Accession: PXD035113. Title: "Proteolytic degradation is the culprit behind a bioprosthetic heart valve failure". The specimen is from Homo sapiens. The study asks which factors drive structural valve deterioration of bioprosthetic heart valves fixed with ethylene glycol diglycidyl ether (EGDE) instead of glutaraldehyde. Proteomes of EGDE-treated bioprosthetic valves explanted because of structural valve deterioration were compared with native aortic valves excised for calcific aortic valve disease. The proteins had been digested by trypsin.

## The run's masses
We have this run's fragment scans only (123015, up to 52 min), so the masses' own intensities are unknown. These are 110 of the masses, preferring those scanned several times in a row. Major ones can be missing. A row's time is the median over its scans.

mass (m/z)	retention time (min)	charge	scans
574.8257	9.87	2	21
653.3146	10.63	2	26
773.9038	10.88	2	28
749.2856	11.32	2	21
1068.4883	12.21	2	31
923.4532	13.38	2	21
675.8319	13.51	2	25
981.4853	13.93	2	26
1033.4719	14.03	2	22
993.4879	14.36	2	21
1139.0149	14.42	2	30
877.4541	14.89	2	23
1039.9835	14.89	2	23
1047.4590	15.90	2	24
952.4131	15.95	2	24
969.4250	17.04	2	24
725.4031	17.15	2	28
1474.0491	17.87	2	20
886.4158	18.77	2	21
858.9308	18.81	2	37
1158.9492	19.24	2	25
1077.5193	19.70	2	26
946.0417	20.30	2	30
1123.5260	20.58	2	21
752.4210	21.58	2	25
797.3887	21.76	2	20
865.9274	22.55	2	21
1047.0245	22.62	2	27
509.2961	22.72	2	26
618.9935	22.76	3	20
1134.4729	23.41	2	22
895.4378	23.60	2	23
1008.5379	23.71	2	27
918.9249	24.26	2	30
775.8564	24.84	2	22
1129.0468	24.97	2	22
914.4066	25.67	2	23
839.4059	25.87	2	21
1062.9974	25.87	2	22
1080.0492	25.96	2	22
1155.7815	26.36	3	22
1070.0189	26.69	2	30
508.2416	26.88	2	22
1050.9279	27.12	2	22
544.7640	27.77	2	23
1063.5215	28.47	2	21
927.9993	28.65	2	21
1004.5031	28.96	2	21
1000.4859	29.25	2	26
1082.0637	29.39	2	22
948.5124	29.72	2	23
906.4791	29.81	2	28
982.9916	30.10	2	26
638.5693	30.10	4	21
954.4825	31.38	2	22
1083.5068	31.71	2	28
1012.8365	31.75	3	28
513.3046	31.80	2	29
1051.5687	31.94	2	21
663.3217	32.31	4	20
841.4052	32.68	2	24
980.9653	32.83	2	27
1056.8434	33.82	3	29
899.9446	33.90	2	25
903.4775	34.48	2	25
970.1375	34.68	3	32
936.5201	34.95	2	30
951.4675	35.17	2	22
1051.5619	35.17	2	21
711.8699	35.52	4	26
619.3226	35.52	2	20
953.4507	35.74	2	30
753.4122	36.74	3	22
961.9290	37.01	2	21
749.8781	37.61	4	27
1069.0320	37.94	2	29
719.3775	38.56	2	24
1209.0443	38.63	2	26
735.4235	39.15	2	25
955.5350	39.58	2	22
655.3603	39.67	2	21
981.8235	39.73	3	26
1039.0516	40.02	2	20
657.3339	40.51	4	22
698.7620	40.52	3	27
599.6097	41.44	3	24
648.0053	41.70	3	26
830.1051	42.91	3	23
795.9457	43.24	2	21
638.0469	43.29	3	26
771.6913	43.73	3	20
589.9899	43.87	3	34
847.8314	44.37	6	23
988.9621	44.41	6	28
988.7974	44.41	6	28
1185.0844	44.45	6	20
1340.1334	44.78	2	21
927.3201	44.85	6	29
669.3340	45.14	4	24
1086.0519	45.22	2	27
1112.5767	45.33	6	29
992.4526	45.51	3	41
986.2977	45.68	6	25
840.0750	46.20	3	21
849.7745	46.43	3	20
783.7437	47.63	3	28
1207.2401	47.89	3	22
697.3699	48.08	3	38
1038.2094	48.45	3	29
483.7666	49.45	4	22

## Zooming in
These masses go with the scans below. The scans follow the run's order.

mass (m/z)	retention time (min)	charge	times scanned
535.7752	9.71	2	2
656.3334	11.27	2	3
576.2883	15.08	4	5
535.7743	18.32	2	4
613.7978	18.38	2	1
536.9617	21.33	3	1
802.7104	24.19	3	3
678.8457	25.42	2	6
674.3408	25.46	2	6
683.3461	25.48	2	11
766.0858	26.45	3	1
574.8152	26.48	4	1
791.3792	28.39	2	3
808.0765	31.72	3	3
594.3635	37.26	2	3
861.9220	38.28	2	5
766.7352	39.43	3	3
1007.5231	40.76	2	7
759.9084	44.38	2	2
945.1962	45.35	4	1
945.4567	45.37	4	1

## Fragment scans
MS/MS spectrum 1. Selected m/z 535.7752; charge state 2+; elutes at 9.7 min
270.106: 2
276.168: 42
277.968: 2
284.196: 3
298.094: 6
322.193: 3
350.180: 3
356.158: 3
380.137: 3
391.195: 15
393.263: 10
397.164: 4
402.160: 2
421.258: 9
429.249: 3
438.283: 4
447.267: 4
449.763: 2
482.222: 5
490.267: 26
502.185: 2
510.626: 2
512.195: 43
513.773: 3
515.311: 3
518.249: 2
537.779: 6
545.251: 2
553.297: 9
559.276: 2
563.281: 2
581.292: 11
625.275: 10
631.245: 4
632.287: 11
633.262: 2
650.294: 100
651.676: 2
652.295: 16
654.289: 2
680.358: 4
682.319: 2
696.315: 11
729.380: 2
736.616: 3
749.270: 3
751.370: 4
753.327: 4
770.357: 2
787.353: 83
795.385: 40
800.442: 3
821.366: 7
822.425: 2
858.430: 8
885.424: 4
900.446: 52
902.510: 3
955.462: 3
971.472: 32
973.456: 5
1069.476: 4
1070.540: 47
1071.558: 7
Peak identities: 276.168 y2; 391.195 y3; 490.267 y4; 650.294 y5; 787.353 y6; 900.446 y7; 971.472 y8; 284.196 b3; 421.258 b4; 581.292 b5; 680.358 b6; 795.385 b7; 632.287 y5-H2O; 633.262 y5-NH3; 563.281 b5-H2O; 393.263 a4; 553.297 a5; 1070.540 prec; 397.164 internal HC(cam)V; 482.222 internal ALHC(cam); 512.195 internal HC(cam)VD
Best match: VALHC(cam)VDTR
Estimated confidence: 0.99
Competing matches: n/a

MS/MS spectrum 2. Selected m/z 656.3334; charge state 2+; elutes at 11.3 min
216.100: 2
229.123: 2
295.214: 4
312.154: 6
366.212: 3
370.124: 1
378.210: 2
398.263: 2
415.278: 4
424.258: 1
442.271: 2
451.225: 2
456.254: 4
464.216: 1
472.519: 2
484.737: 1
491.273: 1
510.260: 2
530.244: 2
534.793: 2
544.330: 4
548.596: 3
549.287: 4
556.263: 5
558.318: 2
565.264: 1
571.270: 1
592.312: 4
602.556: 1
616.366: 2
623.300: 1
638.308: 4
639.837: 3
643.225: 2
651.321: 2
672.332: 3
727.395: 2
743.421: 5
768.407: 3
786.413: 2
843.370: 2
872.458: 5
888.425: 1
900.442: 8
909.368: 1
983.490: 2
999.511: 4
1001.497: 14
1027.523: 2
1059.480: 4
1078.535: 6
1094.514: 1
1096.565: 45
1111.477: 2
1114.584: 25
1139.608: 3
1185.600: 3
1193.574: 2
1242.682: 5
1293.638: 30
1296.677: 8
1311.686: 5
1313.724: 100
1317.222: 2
Peak identities: 456.254 y4; 672.332 y6; 900.442 y8; 999.511 y9; 1096.565 y10; 216.100 b2; 1094.514 b10; 623.300 b6-NH3; 312.154 internal PVD
Best match: QSPVDIDTHTAK
Estimated confidence: 0.99
Competing matches: n/a

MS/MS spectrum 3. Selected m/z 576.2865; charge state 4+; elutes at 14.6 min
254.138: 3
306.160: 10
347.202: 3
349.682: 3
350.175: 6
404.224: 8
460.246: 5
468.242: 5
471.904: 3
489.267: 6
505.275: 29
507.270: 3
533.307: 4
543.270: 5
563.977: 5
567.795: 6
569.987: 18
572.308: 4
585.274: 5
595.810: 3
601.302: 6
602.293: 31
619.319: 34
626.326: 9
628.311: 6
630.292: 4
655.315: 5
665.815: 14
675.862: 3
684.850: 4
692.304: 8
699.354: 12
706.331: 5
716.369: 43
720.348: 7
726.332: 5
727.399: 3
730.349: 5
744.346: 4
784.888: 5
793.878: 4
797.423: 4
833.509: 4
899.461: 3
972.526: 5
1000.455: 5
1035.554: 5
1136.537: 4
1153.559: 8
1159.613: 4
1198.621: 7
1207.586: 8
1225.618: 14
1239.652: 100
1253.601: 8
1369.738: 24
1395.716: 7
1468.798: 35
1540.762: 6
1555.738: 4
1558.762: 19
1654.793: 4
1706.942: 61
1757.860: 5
Peak identities: 347.202 y3; 404.224 y4; 505.275 y5; 619.319 y6; 716.369 y7; 692.304 b5; 1198.621 b9; 744.346 b12 2+; 793.878 b13 2+; 601.302 y6-H2O; 602.293 y6-NH3; 699.354 y7-NH3; 349.682 y7-H2O 2+; 350.175 y7-NH3 2+; 797.423 y8-H2O; 784.888 b13-H2O 2+; 306.160 a2
Best match: FWKDN(deam)LQHKDSSVPNTGTAR
Estimated confidence: 0.85
Competing matches: other (0.15)

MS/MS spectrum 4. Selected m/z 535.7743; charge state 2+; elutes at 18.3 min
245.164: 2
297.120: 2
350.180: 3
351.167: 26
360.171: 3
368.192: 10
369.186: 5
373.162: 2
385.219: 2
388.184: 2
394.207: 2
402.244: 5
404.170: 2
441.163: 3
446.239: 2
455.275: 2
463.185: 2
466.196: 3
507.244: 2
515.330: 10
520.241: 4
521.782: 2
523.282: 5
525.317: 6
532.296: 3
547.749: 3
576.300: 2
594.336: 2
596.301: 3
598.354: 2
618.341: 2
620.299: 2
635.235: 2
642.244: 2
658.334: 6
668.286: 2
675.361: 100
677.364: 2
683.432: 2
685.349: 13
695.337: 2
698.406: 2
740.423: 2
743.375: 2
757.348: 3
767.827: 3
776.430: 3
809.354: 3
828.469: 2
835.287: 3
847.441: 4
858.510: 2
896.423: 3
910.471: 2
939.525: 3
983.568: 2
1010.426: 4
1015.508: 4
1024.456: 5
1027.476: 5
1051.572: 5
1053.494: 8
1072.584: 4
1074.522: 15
Peak identities: 402.244 y3; 515.330 y4; 675.361 y5; 297.120 b3; 896.423 b8; 385.219 y3-NH3; 658.334 y5-NH3
Best match: AD(-h2o)QVC(cam)INLR
Estimated confidence: 0.85
Competing matches: other (0.15)

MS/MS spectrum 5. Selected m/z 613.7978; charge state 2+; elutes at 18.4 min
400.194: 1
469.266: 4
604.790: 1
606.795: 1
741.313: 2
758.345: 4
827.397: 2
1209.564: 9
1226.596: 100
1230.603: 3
Peak identities: 827.397 y7; 400.194 b3; 758.345 b7; 741.313 b7-NH3; 604.790 prec-H2O 2+; 1226.596 prec
Best match: RQDGSVDFFR
Estimated confidence: 0.60
Competing matches: other (0.40)

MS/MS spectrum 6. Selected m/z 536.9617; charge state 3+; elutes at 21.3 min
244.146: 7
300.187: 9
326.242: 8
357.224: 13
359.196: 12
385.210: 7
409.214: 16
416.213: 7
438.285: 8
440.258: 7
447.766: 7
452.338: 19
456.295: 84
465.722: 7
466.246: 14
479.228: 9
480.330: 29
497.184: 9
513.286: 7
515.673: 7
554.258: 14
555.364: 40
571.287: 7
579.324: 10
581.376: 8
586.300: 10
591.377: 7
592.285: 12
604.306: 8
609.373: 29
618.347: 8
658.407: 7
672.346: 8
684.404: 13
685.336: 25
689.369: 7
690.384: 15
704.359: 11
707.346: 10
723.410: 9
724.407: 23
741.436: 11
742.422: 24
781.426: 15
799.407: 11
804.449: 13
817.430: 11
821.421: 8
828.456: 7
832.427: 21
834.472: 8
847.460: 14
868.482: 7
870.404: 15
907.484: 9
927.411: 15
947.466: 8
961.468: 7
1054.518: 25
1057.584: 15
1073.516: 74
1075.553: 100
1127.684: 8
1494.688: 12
Peak identities: 357.224 y3; 456.295 y4; 555.364 y5; 684.404 y6; 741.436 y7; 828.456 y8; 480.330 b4; 609.373 b5; 724.407 b6; 781.426 b7; 1054.518 b10; 438.285 y4-H2O; 723.410 y7-H2O; 452.338 a4; 581.376 a5; 385.210 internal GEVV
Best match: RIPIEDGSGEVVLS(-h2o)R
Estimated confidence: 0.85
Competing matches: other (0.15)

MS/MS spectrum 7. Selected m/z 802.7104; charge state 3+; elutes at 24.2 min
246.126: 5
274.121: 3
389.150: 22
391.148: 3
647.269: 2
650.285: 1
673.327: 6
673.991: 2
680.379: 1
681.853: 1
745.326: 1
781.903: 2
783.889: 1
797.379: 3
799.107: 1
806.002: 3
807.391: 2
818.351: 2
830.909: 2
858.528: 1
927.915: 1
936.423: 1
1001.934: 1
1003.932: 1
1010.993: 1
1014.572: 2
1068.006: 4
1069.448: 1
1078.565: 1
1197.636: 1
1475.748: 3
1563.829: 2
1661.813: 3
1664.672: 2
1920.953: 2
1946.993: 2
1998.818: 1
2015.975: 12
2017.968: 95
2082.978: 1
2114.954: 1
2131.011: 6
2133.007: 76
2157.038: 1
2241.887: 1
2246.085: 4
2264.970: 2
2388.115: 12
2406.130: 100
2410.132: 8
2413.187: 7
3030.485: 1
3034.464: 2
Peak identities: 1661.813 y14; 1920.953 y16; 2017.968 y17; 673.327 y17 3+; 2133.007 y18; 2246.085 y19; 274.121 b2; 389.150 b3; 2114.954 y18-H2O; 246.126 a2; 2406.130 prec
Best match: C(cam)LDPC(cam)VVSEENMNKN(deam)NIQLK
Estimated confidence: 0.10
Competing matches: C(cam)LDPC(cam)VVSEENMNKNN(deam)IQLK (0.10); C(cam)LDPC(cam)VVSEENMN(deam)KNNIQLK (0.10); C(cam)LDPC(cam)VVSEEN(deam)MNKNNIQLK (0.05); other (0.65)

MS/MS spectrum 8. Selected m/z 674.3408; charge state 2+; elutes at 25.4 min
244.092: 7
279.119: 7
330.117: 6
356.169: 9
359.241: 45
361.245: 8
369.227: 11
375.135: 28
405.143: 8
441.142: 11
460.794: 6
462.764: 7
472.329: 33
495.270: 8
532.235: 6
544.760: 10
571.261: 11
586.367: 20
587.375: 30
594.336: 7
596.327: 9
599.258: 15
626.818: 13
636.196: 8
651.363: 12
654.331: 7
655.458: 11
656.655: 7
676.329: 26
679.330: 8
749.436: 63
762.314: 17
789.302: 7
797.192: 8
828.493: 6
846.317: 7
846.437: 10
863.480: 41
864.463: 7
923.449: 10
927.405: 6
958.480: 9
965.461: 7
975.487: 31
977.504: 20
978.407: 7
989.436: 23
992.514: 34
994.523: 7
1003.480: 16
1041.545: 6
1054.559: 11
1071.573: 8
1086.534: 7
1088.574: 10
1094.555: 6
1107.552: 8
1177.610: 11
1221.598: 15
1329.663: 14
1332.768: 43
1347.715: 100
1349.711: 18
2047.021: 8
Peak identities: 359.241 y3; 472.329 y4; 586.367 y5; 749.436 y6; 863.480 y7; 992.514 y8; 356.169 b3; 599.258 b5; 762.314 b6; 989.436 b8; 846.437 y7-NH3; 975.487 y8-NH3; 571.261 a5; 375.135 internal MEN
Best match: (pyro)-EIMENYNIALR
Estimated confidence: 0.75
Competing matches: other (0.25)

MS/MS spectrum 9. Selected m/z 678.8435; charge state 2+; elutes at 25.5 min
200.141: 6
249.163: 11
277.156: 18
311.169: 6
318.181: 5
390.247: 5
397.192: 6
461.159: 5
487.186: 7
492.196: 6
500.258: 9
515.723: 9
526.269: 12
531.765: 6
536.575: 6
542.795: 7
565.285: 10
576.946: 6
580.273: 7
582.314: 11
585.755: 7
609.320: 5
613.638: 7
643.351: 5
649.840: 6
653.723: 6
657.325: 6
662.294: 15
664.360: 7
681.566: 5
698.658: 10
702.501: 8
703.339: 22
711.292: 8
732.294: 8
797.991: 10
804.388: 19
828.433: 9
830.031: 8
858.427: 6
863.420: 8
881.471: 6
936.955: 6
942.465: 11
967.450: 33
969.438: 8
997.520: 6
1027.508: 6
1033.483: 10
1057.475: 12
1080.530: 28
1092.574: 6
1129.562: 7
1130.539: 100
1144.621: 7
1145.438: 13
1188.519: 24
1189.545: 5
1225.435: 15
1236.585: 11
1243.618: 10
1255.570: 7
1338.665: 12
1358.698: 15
Peak identities: 703.339 y6; 804.388 y7; 967.450 y8; 1080.530 y9; 277.156 b2; 531.765 y9-H2O 2+; 249.163 a2
Best match: IYLYTLN(deam)DNAR
Estimated confidence: 0.50
Competing matches: IYLYTLNDN(deam)AR (0.45)

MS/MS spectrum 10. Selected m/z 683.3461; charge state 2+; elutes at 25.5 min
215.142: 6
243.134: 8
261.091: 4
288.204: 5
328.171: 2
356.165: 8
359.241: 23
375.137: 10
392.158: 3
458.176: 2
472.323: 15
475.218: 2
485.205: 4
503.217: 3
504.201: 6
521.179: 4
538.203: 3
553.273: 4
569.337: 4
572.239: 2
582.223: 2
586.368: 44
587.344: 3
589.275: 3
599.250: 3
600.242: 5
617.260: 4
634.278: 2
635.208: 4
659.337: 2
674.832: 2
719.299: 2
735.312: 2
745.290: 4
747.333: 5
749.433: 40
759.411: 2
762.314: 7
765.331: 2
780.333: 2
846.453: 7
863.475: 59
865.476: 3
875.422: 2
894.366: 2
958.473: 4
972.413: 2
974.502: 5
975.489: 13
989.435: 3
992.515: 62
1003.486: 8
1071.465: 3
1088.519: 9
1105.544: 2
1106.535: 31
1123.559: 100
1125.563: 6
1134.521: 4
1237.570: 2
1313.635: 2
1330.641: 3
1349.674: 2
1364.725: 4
Peak identities: 288.204 y2; 359.241 y3; 472.323 y4; 586.368 y5; 749.433 y6; 863.475 y7; 992.515 y8; 1123.559 y9; 243.134 b2; 503.217 b4; 617.260 b5; 894.366 b7; 569.337 y5-NH3; 846.453 y7-NH3; 974.502 y8-H2O; 975.489 y8-NH3; 1105.544 y9-H2O; 1106.535 y9-NH3; 553.273 y9-H2O 2+; 356.165 b3-H2O; 485.205 b4-H2O; 599.250 b5-H2O; 762.314 b6-H2O; 989.435 b8-H2O; 215.142 a2; 674.832 prec-NH3 2+; 261.091 internal ME; 375.137 internal MEN; 392.158 internal NYN
Best match: EIMENYNIALR
Estimated confidence: 0.99
Competing matches: n/a

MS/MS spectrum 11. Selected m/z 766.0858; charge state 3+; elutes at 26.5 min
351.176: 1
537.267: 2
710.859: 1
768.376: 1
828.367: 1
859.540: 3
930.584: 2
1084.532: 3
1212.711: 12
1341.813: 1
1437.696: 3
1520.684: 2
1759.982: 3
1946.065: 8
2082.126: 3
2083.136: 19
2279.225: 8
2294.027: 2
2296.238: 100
Peak identities: 859.540 y7; 930.584 y8; 1212.711 y11; 1759.982 y15; 1946.065 y16; 2083.136 y17; 351.176 b3; 537.267 b4; 828.367 b6; 1084.532 b8; 1437.696 b12; 2296.238 prec
Best match: NVHWYQQKPGQAPVLVIYR
Estimated confidence: 0.90
Competing matches: n/a

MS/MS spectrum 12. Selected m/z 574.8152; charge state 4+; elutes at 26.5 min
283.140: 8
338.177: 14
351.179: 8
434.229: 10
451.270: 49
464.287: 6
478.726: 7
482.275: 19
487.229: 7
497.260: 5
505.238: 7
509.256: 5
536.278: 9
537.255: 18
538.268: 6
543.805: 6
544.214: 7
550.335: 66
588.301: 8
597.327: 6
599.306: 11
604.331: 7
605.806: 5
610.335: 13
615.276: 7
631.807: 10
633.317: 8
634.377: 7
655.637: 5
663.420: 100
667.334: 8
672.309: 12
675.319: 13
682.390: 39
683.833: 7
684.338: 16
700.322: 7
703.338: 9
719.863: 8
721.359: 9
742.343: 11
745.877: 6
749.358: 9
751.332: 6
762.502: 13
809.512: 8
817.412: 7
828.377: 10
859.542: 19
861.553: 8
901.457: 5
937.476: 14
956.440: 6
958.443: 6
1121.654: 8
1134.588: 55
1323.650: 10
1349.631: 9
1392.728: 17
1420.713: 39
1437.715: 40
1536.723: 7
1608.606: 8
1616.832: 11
Same neutral mass as scan 11, in a different charge state and at about the same time. The peaks in common include that scan's b3, b4, b6, b12 and y7.
Peak identities: 338.177 y2; 451.270 y3; 550.335 y4; 663.420 y5; 762.502 y6; 859.542 y7; 351.179 b3; 537.255 b4; 700.322 b5; 828.377 b6; 956.440 b7; 478.726 b7 2+; 683.833 b11 2+; 1437.715 b12; 817.412 b14 2+; 1349.631 b11-NH3; 675.319 b11-NH3 2+; 283.140 internal PGQ; 482.275 internal QQKP
Best match: NVHWYQQKPGQAPVLVIYR
Estimated confidence: 0.99
Competing matches: n/a

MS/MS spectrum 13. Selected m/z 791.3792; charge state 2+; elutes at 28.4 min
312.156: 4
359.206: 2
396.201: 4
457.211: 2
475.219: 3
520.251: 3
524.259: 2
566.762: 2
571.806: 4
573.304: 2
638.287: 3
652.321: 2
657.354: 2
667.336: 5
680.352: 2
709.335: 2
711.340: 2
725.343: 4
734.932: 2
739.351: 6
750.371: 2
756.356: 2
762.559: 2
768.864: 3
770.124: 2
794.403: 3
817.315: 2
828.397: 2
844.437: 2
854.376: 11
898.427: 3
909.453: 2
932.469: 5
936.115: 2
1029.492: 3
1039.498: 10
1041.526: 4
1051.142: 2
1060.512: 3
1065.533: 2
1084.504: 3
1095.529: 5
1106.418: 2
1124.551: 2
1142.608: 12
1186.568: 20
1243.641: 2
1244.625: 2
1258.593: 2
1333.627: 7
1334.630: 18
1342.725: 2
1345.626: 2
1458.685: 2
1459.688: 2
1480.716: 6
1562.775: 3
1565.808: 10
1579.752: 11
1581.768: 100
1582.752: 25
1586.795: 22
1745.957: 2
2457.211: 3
Peak identities: 524.259 y3; 652.321 y4; 739.351 y5; 854.376 y6; 1039.498 y7; 520.251 y7 2+; 1186.568 y8; 1333.627 y9; 1480.716 y10; 711.340 b5-NH3; 457.211 b7-NH3 2+
Best match: TFFFK(cam)DSQYWR
Estimated confidence: 0.75
Competing matches: other (0.25)

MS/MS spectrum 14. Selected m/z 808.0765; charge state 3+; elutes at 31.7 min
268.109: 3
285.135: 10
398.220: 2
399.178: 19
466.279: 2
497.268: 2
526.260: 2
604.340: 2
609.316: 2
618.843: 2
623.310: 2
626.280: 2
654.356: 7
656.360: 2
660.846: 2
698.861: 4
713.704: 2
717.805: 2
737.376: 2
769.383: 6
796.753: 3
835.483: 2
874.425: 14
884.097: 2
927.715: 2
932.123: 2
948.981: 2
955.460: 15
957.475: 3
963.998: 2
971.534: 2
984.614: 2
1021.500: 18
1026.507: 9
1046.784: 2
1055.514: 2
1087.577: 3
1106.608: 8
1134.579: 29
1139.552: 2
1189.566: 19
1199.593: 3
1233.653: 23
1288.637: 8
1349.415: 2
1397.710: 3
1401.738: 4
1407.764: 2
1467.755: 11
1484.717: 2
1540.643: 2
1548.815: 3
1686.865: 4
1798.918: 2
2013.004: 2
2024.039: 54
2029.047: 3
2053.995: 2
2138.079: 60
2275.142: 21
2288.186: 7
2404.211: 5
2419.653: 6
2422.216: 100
Peak identities: 466.279 y3; 654.356 y5; 769.383 y6; 955.460 y7; 1026.507 y8; 1189.566 y9; 1288.637 y10; 1798.918 y14; 963.998 y15 2+; 2024.039 y16; 2138.079 y17; 2275.142 y18; 285.135 b2; 399.178 b3; 737.376 b6; 874.425 b7; 1021.500 b8; 1134.579 b9; 1233.653 b10; 698.861 b11 2+; 1467.755 b12; 2422.216 prec; 398.220 internal IHF
Best match: FHNPQIHFLVYAWDSTYRK
Estimated confidence: 0.99
Competing matches: n/a

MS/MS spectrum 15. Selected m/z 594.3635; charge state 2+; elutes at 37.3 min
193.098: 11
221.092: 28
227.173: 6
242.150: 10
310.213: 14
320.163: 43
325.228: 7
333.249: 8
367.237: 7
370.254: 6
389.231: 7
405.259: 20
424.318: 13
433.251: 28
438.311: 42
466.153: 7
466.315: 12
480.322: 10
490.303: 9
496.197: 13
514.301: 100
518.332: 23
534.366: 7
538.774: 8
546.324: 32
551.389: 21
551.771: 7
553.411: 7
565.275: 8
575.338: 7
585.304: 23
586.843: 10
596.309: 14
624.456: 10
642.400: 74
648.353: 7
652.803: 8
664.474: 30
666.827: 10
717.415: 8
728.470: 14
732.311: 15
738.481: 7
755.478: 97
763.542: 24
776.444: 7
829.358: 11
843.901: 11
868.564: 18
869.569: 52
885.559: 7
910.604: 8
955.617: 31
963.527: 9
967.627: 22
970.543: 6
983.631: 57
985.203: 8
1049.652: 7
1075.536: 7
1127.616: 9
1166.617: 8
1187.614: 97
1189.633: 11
Peak identities: 514.301 y4; 642.400 y5; 755.478 y6; 868.564 y7; 967.627 y8; 221.092 b2; 320.163 b3; 433.251 b4; 546.324 b5; 983.631 b9; 193.098 a2; 518.332 a5; 227.173 internal II; 310.213 internal PLV
Best match: GYVIIKPLVW
Estimated confidence: 0.99
Competing matches: n/a

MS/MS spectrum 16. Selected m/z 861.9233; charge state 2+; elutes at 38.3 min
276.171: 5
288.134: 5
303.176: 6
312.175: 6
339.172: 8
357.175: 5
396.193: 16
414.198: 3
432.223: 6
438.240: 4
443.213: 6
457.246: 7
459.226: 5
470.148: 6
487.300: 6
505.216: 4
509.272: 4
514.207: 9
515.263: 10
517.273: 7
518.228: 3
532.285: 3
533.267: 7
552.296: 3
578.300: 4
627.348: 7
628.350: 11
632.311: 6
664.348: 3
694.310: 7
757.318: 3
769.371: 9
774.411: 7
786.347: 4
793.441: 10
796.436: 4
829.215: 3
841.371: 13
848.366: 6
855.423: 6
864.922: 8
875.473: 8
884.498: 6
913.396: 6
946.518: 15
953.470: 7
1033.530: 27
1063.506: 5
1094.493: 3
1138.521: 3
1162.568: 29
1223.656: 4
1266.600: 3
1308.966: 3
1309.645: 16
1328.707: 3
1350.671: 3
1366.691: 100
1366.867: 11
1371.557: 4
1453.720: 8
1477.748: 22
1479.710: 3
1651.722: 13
Peak identities: 457.246 y3; 627.348 y5; 774.411 y6; 875.473 y7; 438.240 y7 2+; 946.518 y8; 1033.530 y9; 517.273 y9 2+; 1162.568 y10; 1309.645 y11; 1366.691 y12; 357.175 b3; 414.198 b4; 848.366 b8; 1266.600 b12; 276.171 y2-H2O; 339.172 b3-H2O; 396.193 b4-H2O; 432.223 internal VQGF
Best match: EVQGFESATFLGYFK
Estimated confidence: 0.99
Competing matches: n/a

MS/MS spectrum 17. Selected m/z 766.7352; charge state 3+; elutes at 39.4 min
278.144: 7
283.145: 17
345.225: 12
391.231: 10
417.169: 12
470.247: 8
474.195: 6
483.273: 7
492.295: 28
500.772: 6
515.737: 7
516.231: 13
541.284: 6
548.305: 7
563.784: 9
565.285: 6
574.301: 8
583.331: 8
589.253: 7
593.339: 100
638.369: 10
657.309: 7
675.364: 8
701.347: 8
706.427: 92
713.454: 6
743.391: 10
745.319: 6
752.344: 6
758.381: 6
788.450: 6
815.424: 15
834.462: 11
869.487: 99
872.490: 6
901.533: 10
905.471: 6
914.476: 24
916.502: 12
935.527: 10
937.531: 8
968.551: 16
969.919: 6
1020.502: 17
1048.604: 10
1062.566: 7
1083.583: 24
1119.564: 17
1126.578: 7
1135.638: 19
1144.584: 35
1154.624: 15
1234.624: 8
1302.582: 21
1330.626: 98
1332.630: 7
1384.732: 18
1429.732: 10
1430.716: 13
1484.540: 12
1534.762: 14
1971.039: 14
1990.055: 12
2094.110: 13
Peak identities: 345.225 y3; 492.295 y4; 593.339 y5; 706.427 y6; 869.487 y7; 968.551 y8; 1083.583 y9; 1154.624 y10; 1384.732 y12; 474.195 b3; 815.424 b6; 914.476 b7; 1144.584 b9; 1330.626 b11; 1971.039 y17-NH3; 1126.578 b9-H2O; 563.784 b9-H2O 2+; 657.309 b11-NH3 2+; 283.145 a2
Best match: YFYNKVVTEADVYITFGIR
Estimated confidence: 0.99
Competing matches: n/a

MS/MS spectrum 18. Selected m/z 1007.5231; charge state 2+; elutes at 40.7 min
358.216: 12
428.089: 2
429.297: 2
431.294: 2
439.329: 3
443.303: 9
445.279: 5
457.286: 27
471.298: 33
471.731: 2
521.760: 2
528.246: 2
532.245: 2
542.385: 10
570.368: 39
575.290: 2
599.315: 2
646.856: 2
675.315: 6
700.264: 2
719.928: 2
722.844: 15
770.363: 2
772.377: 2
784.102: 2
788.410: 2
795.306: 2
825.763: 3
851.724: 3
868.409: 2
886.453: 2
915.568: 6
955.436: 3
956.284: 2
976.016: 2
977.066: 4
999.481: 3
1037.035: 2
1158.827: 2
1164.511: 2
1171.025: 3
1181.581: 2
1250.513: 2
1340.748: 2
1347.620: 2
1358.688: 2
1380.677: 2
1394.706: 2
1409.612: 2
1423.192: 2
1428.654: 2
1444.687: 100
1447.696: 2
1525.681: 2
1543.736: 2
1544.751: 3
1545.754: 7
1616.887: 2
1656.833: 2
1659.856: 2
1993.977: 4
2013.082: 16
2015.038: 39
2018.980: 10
Peak identities: 528.246 y4; 675.315 y5; 788.410 y6; 1347.620 y11; 1444.687 y12; 722.844 y12 2+; 1543.736 y13; 772.377 y13 2+; 1656.833 y14; 358.216 b3; 471.298 b4; 570.368 b5; 1380.677 y12-CH4SO; 443.303 a4; 457.286 internal MIIV; 1544.751 y13 13C
Best match: LMIIVPTDTQNIFFM(ox)SK
Estimated confidence: 0.90
Competing matches: n/a

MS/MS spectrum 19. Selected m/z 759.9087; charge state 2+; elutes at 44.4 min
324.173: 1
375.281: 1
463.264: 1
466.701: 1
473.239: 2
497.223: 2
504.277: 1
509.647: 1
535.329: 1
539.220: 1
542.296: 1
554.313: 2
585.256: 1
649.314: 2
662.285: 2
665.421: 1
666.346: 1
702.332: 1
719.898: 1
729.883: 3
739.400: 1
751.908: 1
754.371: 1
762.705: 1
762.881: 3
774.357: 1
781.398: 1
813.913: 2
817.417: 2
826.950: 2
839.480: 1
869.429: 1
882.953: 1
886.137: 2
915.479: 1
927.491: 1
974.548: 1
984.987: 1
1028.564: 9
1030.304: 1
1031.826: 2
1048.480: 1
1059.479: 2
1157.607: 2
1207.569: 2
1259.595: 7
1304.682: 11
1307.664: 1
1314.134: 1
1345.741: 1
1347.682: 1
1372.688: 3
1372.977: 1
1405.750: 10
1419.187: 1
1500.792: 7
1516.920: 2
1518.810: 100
Peak identities: 915.479 y7; 1028.564 y8; 1157.607 y9; 1304.682 y10; 1405.750 y11; 1259.595 b10; 1372.688 b11; 473.239 b4-H2O; 1518.810 prec
Best match: ITFELVYEELLK + a sodium ion in place of a proton (+21.982 Da) (site open)
Estimated confidence: 0.90
Competing matches: n/a

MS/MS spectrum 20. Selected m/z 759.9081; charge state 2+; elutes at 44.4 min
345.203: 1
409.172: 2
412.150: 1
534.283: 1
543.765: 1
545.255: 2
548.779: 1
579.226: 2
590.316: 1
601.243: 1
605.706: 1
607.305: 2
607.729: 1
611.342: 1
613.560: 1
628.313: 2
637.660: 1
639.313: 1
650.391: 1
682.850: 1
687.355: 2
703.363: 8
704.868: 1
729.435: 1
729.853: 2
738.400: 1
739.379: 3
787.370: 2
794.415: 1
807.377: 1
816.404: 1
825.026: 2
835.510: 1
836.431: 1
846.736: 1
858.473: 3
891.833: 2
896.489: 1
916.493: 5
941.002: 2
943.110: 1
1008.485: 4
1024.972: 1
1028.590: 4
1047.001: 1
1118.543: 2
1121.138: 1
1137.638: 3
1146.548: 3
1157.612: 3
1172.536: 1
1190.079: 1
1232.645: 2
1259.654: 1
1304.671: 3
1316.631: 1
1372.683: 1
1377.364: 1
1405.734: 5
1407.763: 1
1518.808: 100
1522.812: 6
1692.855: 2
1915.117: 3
Peak identities: 816.404 y6; 1157.612 y9; 1304.671 y10; 1405.734 y11; 703.363 y11 2+; 1146.548 b9; 1372.683 b11; 1518.808 prec
Best match: ITFELVYEELLK plus a sodium ion in place of a proton (+21.982 Da), site not determined
Estimated confidence: 0.40
Competing matches: other (0.60)

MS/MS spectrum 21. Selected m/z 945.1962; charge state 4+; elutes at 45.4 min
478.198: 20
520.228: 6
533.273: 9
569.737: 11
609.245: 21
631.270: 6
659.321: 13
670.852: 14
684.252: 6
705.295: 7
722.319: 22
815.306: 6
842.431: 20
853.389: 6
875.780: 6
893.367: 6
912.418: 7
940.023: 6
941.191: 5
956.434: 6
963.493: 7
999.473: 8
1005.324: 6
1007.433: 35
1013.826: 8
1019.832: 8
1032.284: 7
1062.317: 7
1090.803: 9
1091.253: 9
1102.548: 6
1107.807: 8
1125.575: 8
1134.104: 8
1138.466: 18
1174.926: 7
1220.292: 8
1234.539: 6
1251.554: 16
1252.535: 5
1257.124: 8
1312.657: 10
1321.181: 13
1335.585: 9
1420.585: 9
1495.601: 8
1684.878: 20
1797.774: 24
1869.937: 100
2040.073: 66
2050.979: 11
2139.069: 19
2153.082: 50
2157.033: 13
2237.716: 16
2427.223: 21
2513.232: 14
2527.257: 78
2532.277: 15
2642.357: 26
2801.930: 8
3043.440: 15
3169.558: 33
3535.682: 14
Peak identities: none
Best match: no confident match

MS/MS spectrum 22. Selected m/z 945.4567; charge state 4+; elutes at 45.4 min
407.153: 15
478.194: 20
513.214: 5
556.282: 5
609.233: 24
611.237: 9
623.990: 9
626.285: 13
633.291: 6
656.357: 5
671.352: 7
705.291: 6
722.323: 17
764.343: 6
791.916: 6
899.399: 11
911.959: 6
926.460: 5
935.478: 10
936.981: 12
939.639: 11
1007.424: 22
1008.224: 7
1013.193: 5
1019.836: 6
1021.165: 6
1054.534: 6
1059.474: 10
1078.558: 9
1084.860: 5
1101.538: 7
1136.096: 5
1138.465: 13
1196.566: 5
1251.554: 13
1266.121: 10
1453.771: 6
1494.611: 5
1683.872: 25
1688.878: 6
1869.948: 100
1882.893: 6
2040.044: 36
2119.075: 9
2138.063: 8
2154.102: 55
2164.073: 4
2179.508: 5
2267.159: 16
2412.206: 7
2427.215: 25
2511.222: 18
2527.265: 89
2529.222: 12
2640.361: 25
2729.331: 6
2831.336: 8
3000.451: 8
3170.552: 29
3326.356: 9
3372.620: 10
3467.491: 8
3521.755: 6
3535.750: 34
Peak identities: 1453.771 y12; 791.916 y13 2+; 1683.872 y14; 1869.948 y15; 935.478 y15 2+; 623.990 y15 3+; 2040.044 y17; 2154.102 y18; 2267.159 y19; 2427.215 y20; 3000.451 y25; 1019.836 y26 3+; 3170.552 y27; 3372.620 y29; 3535.750 y30; 407.153 b3; 478.194 b4; 609.233 b5; 722.323 b6; 1007.424 b9; 1138.465 b10; 1251.554 b11; 926.460 y15-H2O 2+; 2511.222 y21-NH3; 705.291 b6-NH3; 1494.611 b13-H2O
Best match: NEYAMIGNNMITC(cam)INGIWTELPMC(cam)VATHQLKR
Estimated confidence: 0.99
Competing matches: n/a

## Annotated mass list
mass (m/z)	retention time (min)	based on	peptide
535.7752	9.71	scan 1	VALHC(cam)VDTR
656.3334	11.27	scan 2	QSPVDIDTHTAK
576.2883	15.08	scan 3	FWKDN(deam)LQHKDSSVPNTGTAR
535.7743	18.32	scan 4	AD(-h2o)QVC(cam)INLR
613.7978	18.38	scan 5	RQDGSVDFFR (uncertain)
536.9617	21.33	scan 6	RIPIEDGSGEVVLS(-h2o)R
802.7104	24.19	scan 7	C(cam)LDPC(cam)VVSEENMNKN(deam)NIQLK (only a guess)
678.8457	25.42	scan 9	IYLYTLN(deam)DNAR (site uncertain)
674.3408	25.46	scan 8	(pyro)-EIMENYNIALR (uncertain)
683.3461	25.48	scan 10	EIMENYNIALR
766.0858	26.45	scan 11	NVHWYQQKPGQAPVLVIYR
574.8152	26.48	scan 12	NVHWYQQKPGQAPVLVIYR
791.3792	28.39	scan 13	TFFFK(cam)DSQYWR (uncertain)
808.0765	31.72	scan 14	FHNPQIHFLVYAWDSTYRK
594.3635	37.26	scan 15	GYVIIKPLVW
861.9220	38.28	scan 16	EVQGFESATFLGYFK
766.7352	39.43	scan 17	YFYNKVVTEADVYITFGIR
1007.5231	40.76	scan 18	LMIIVPTDTQNIFFM(ox)SK
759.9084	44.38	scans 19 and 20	ITFELVYEELLK with a sodium ion in place of a proton (+21.982 Da) (unlocalised)
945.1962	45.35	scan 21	unknown
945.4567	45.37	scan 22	NEYAMIGNNMITC(cam)INGIWTELPMC(cam)VATHQLKR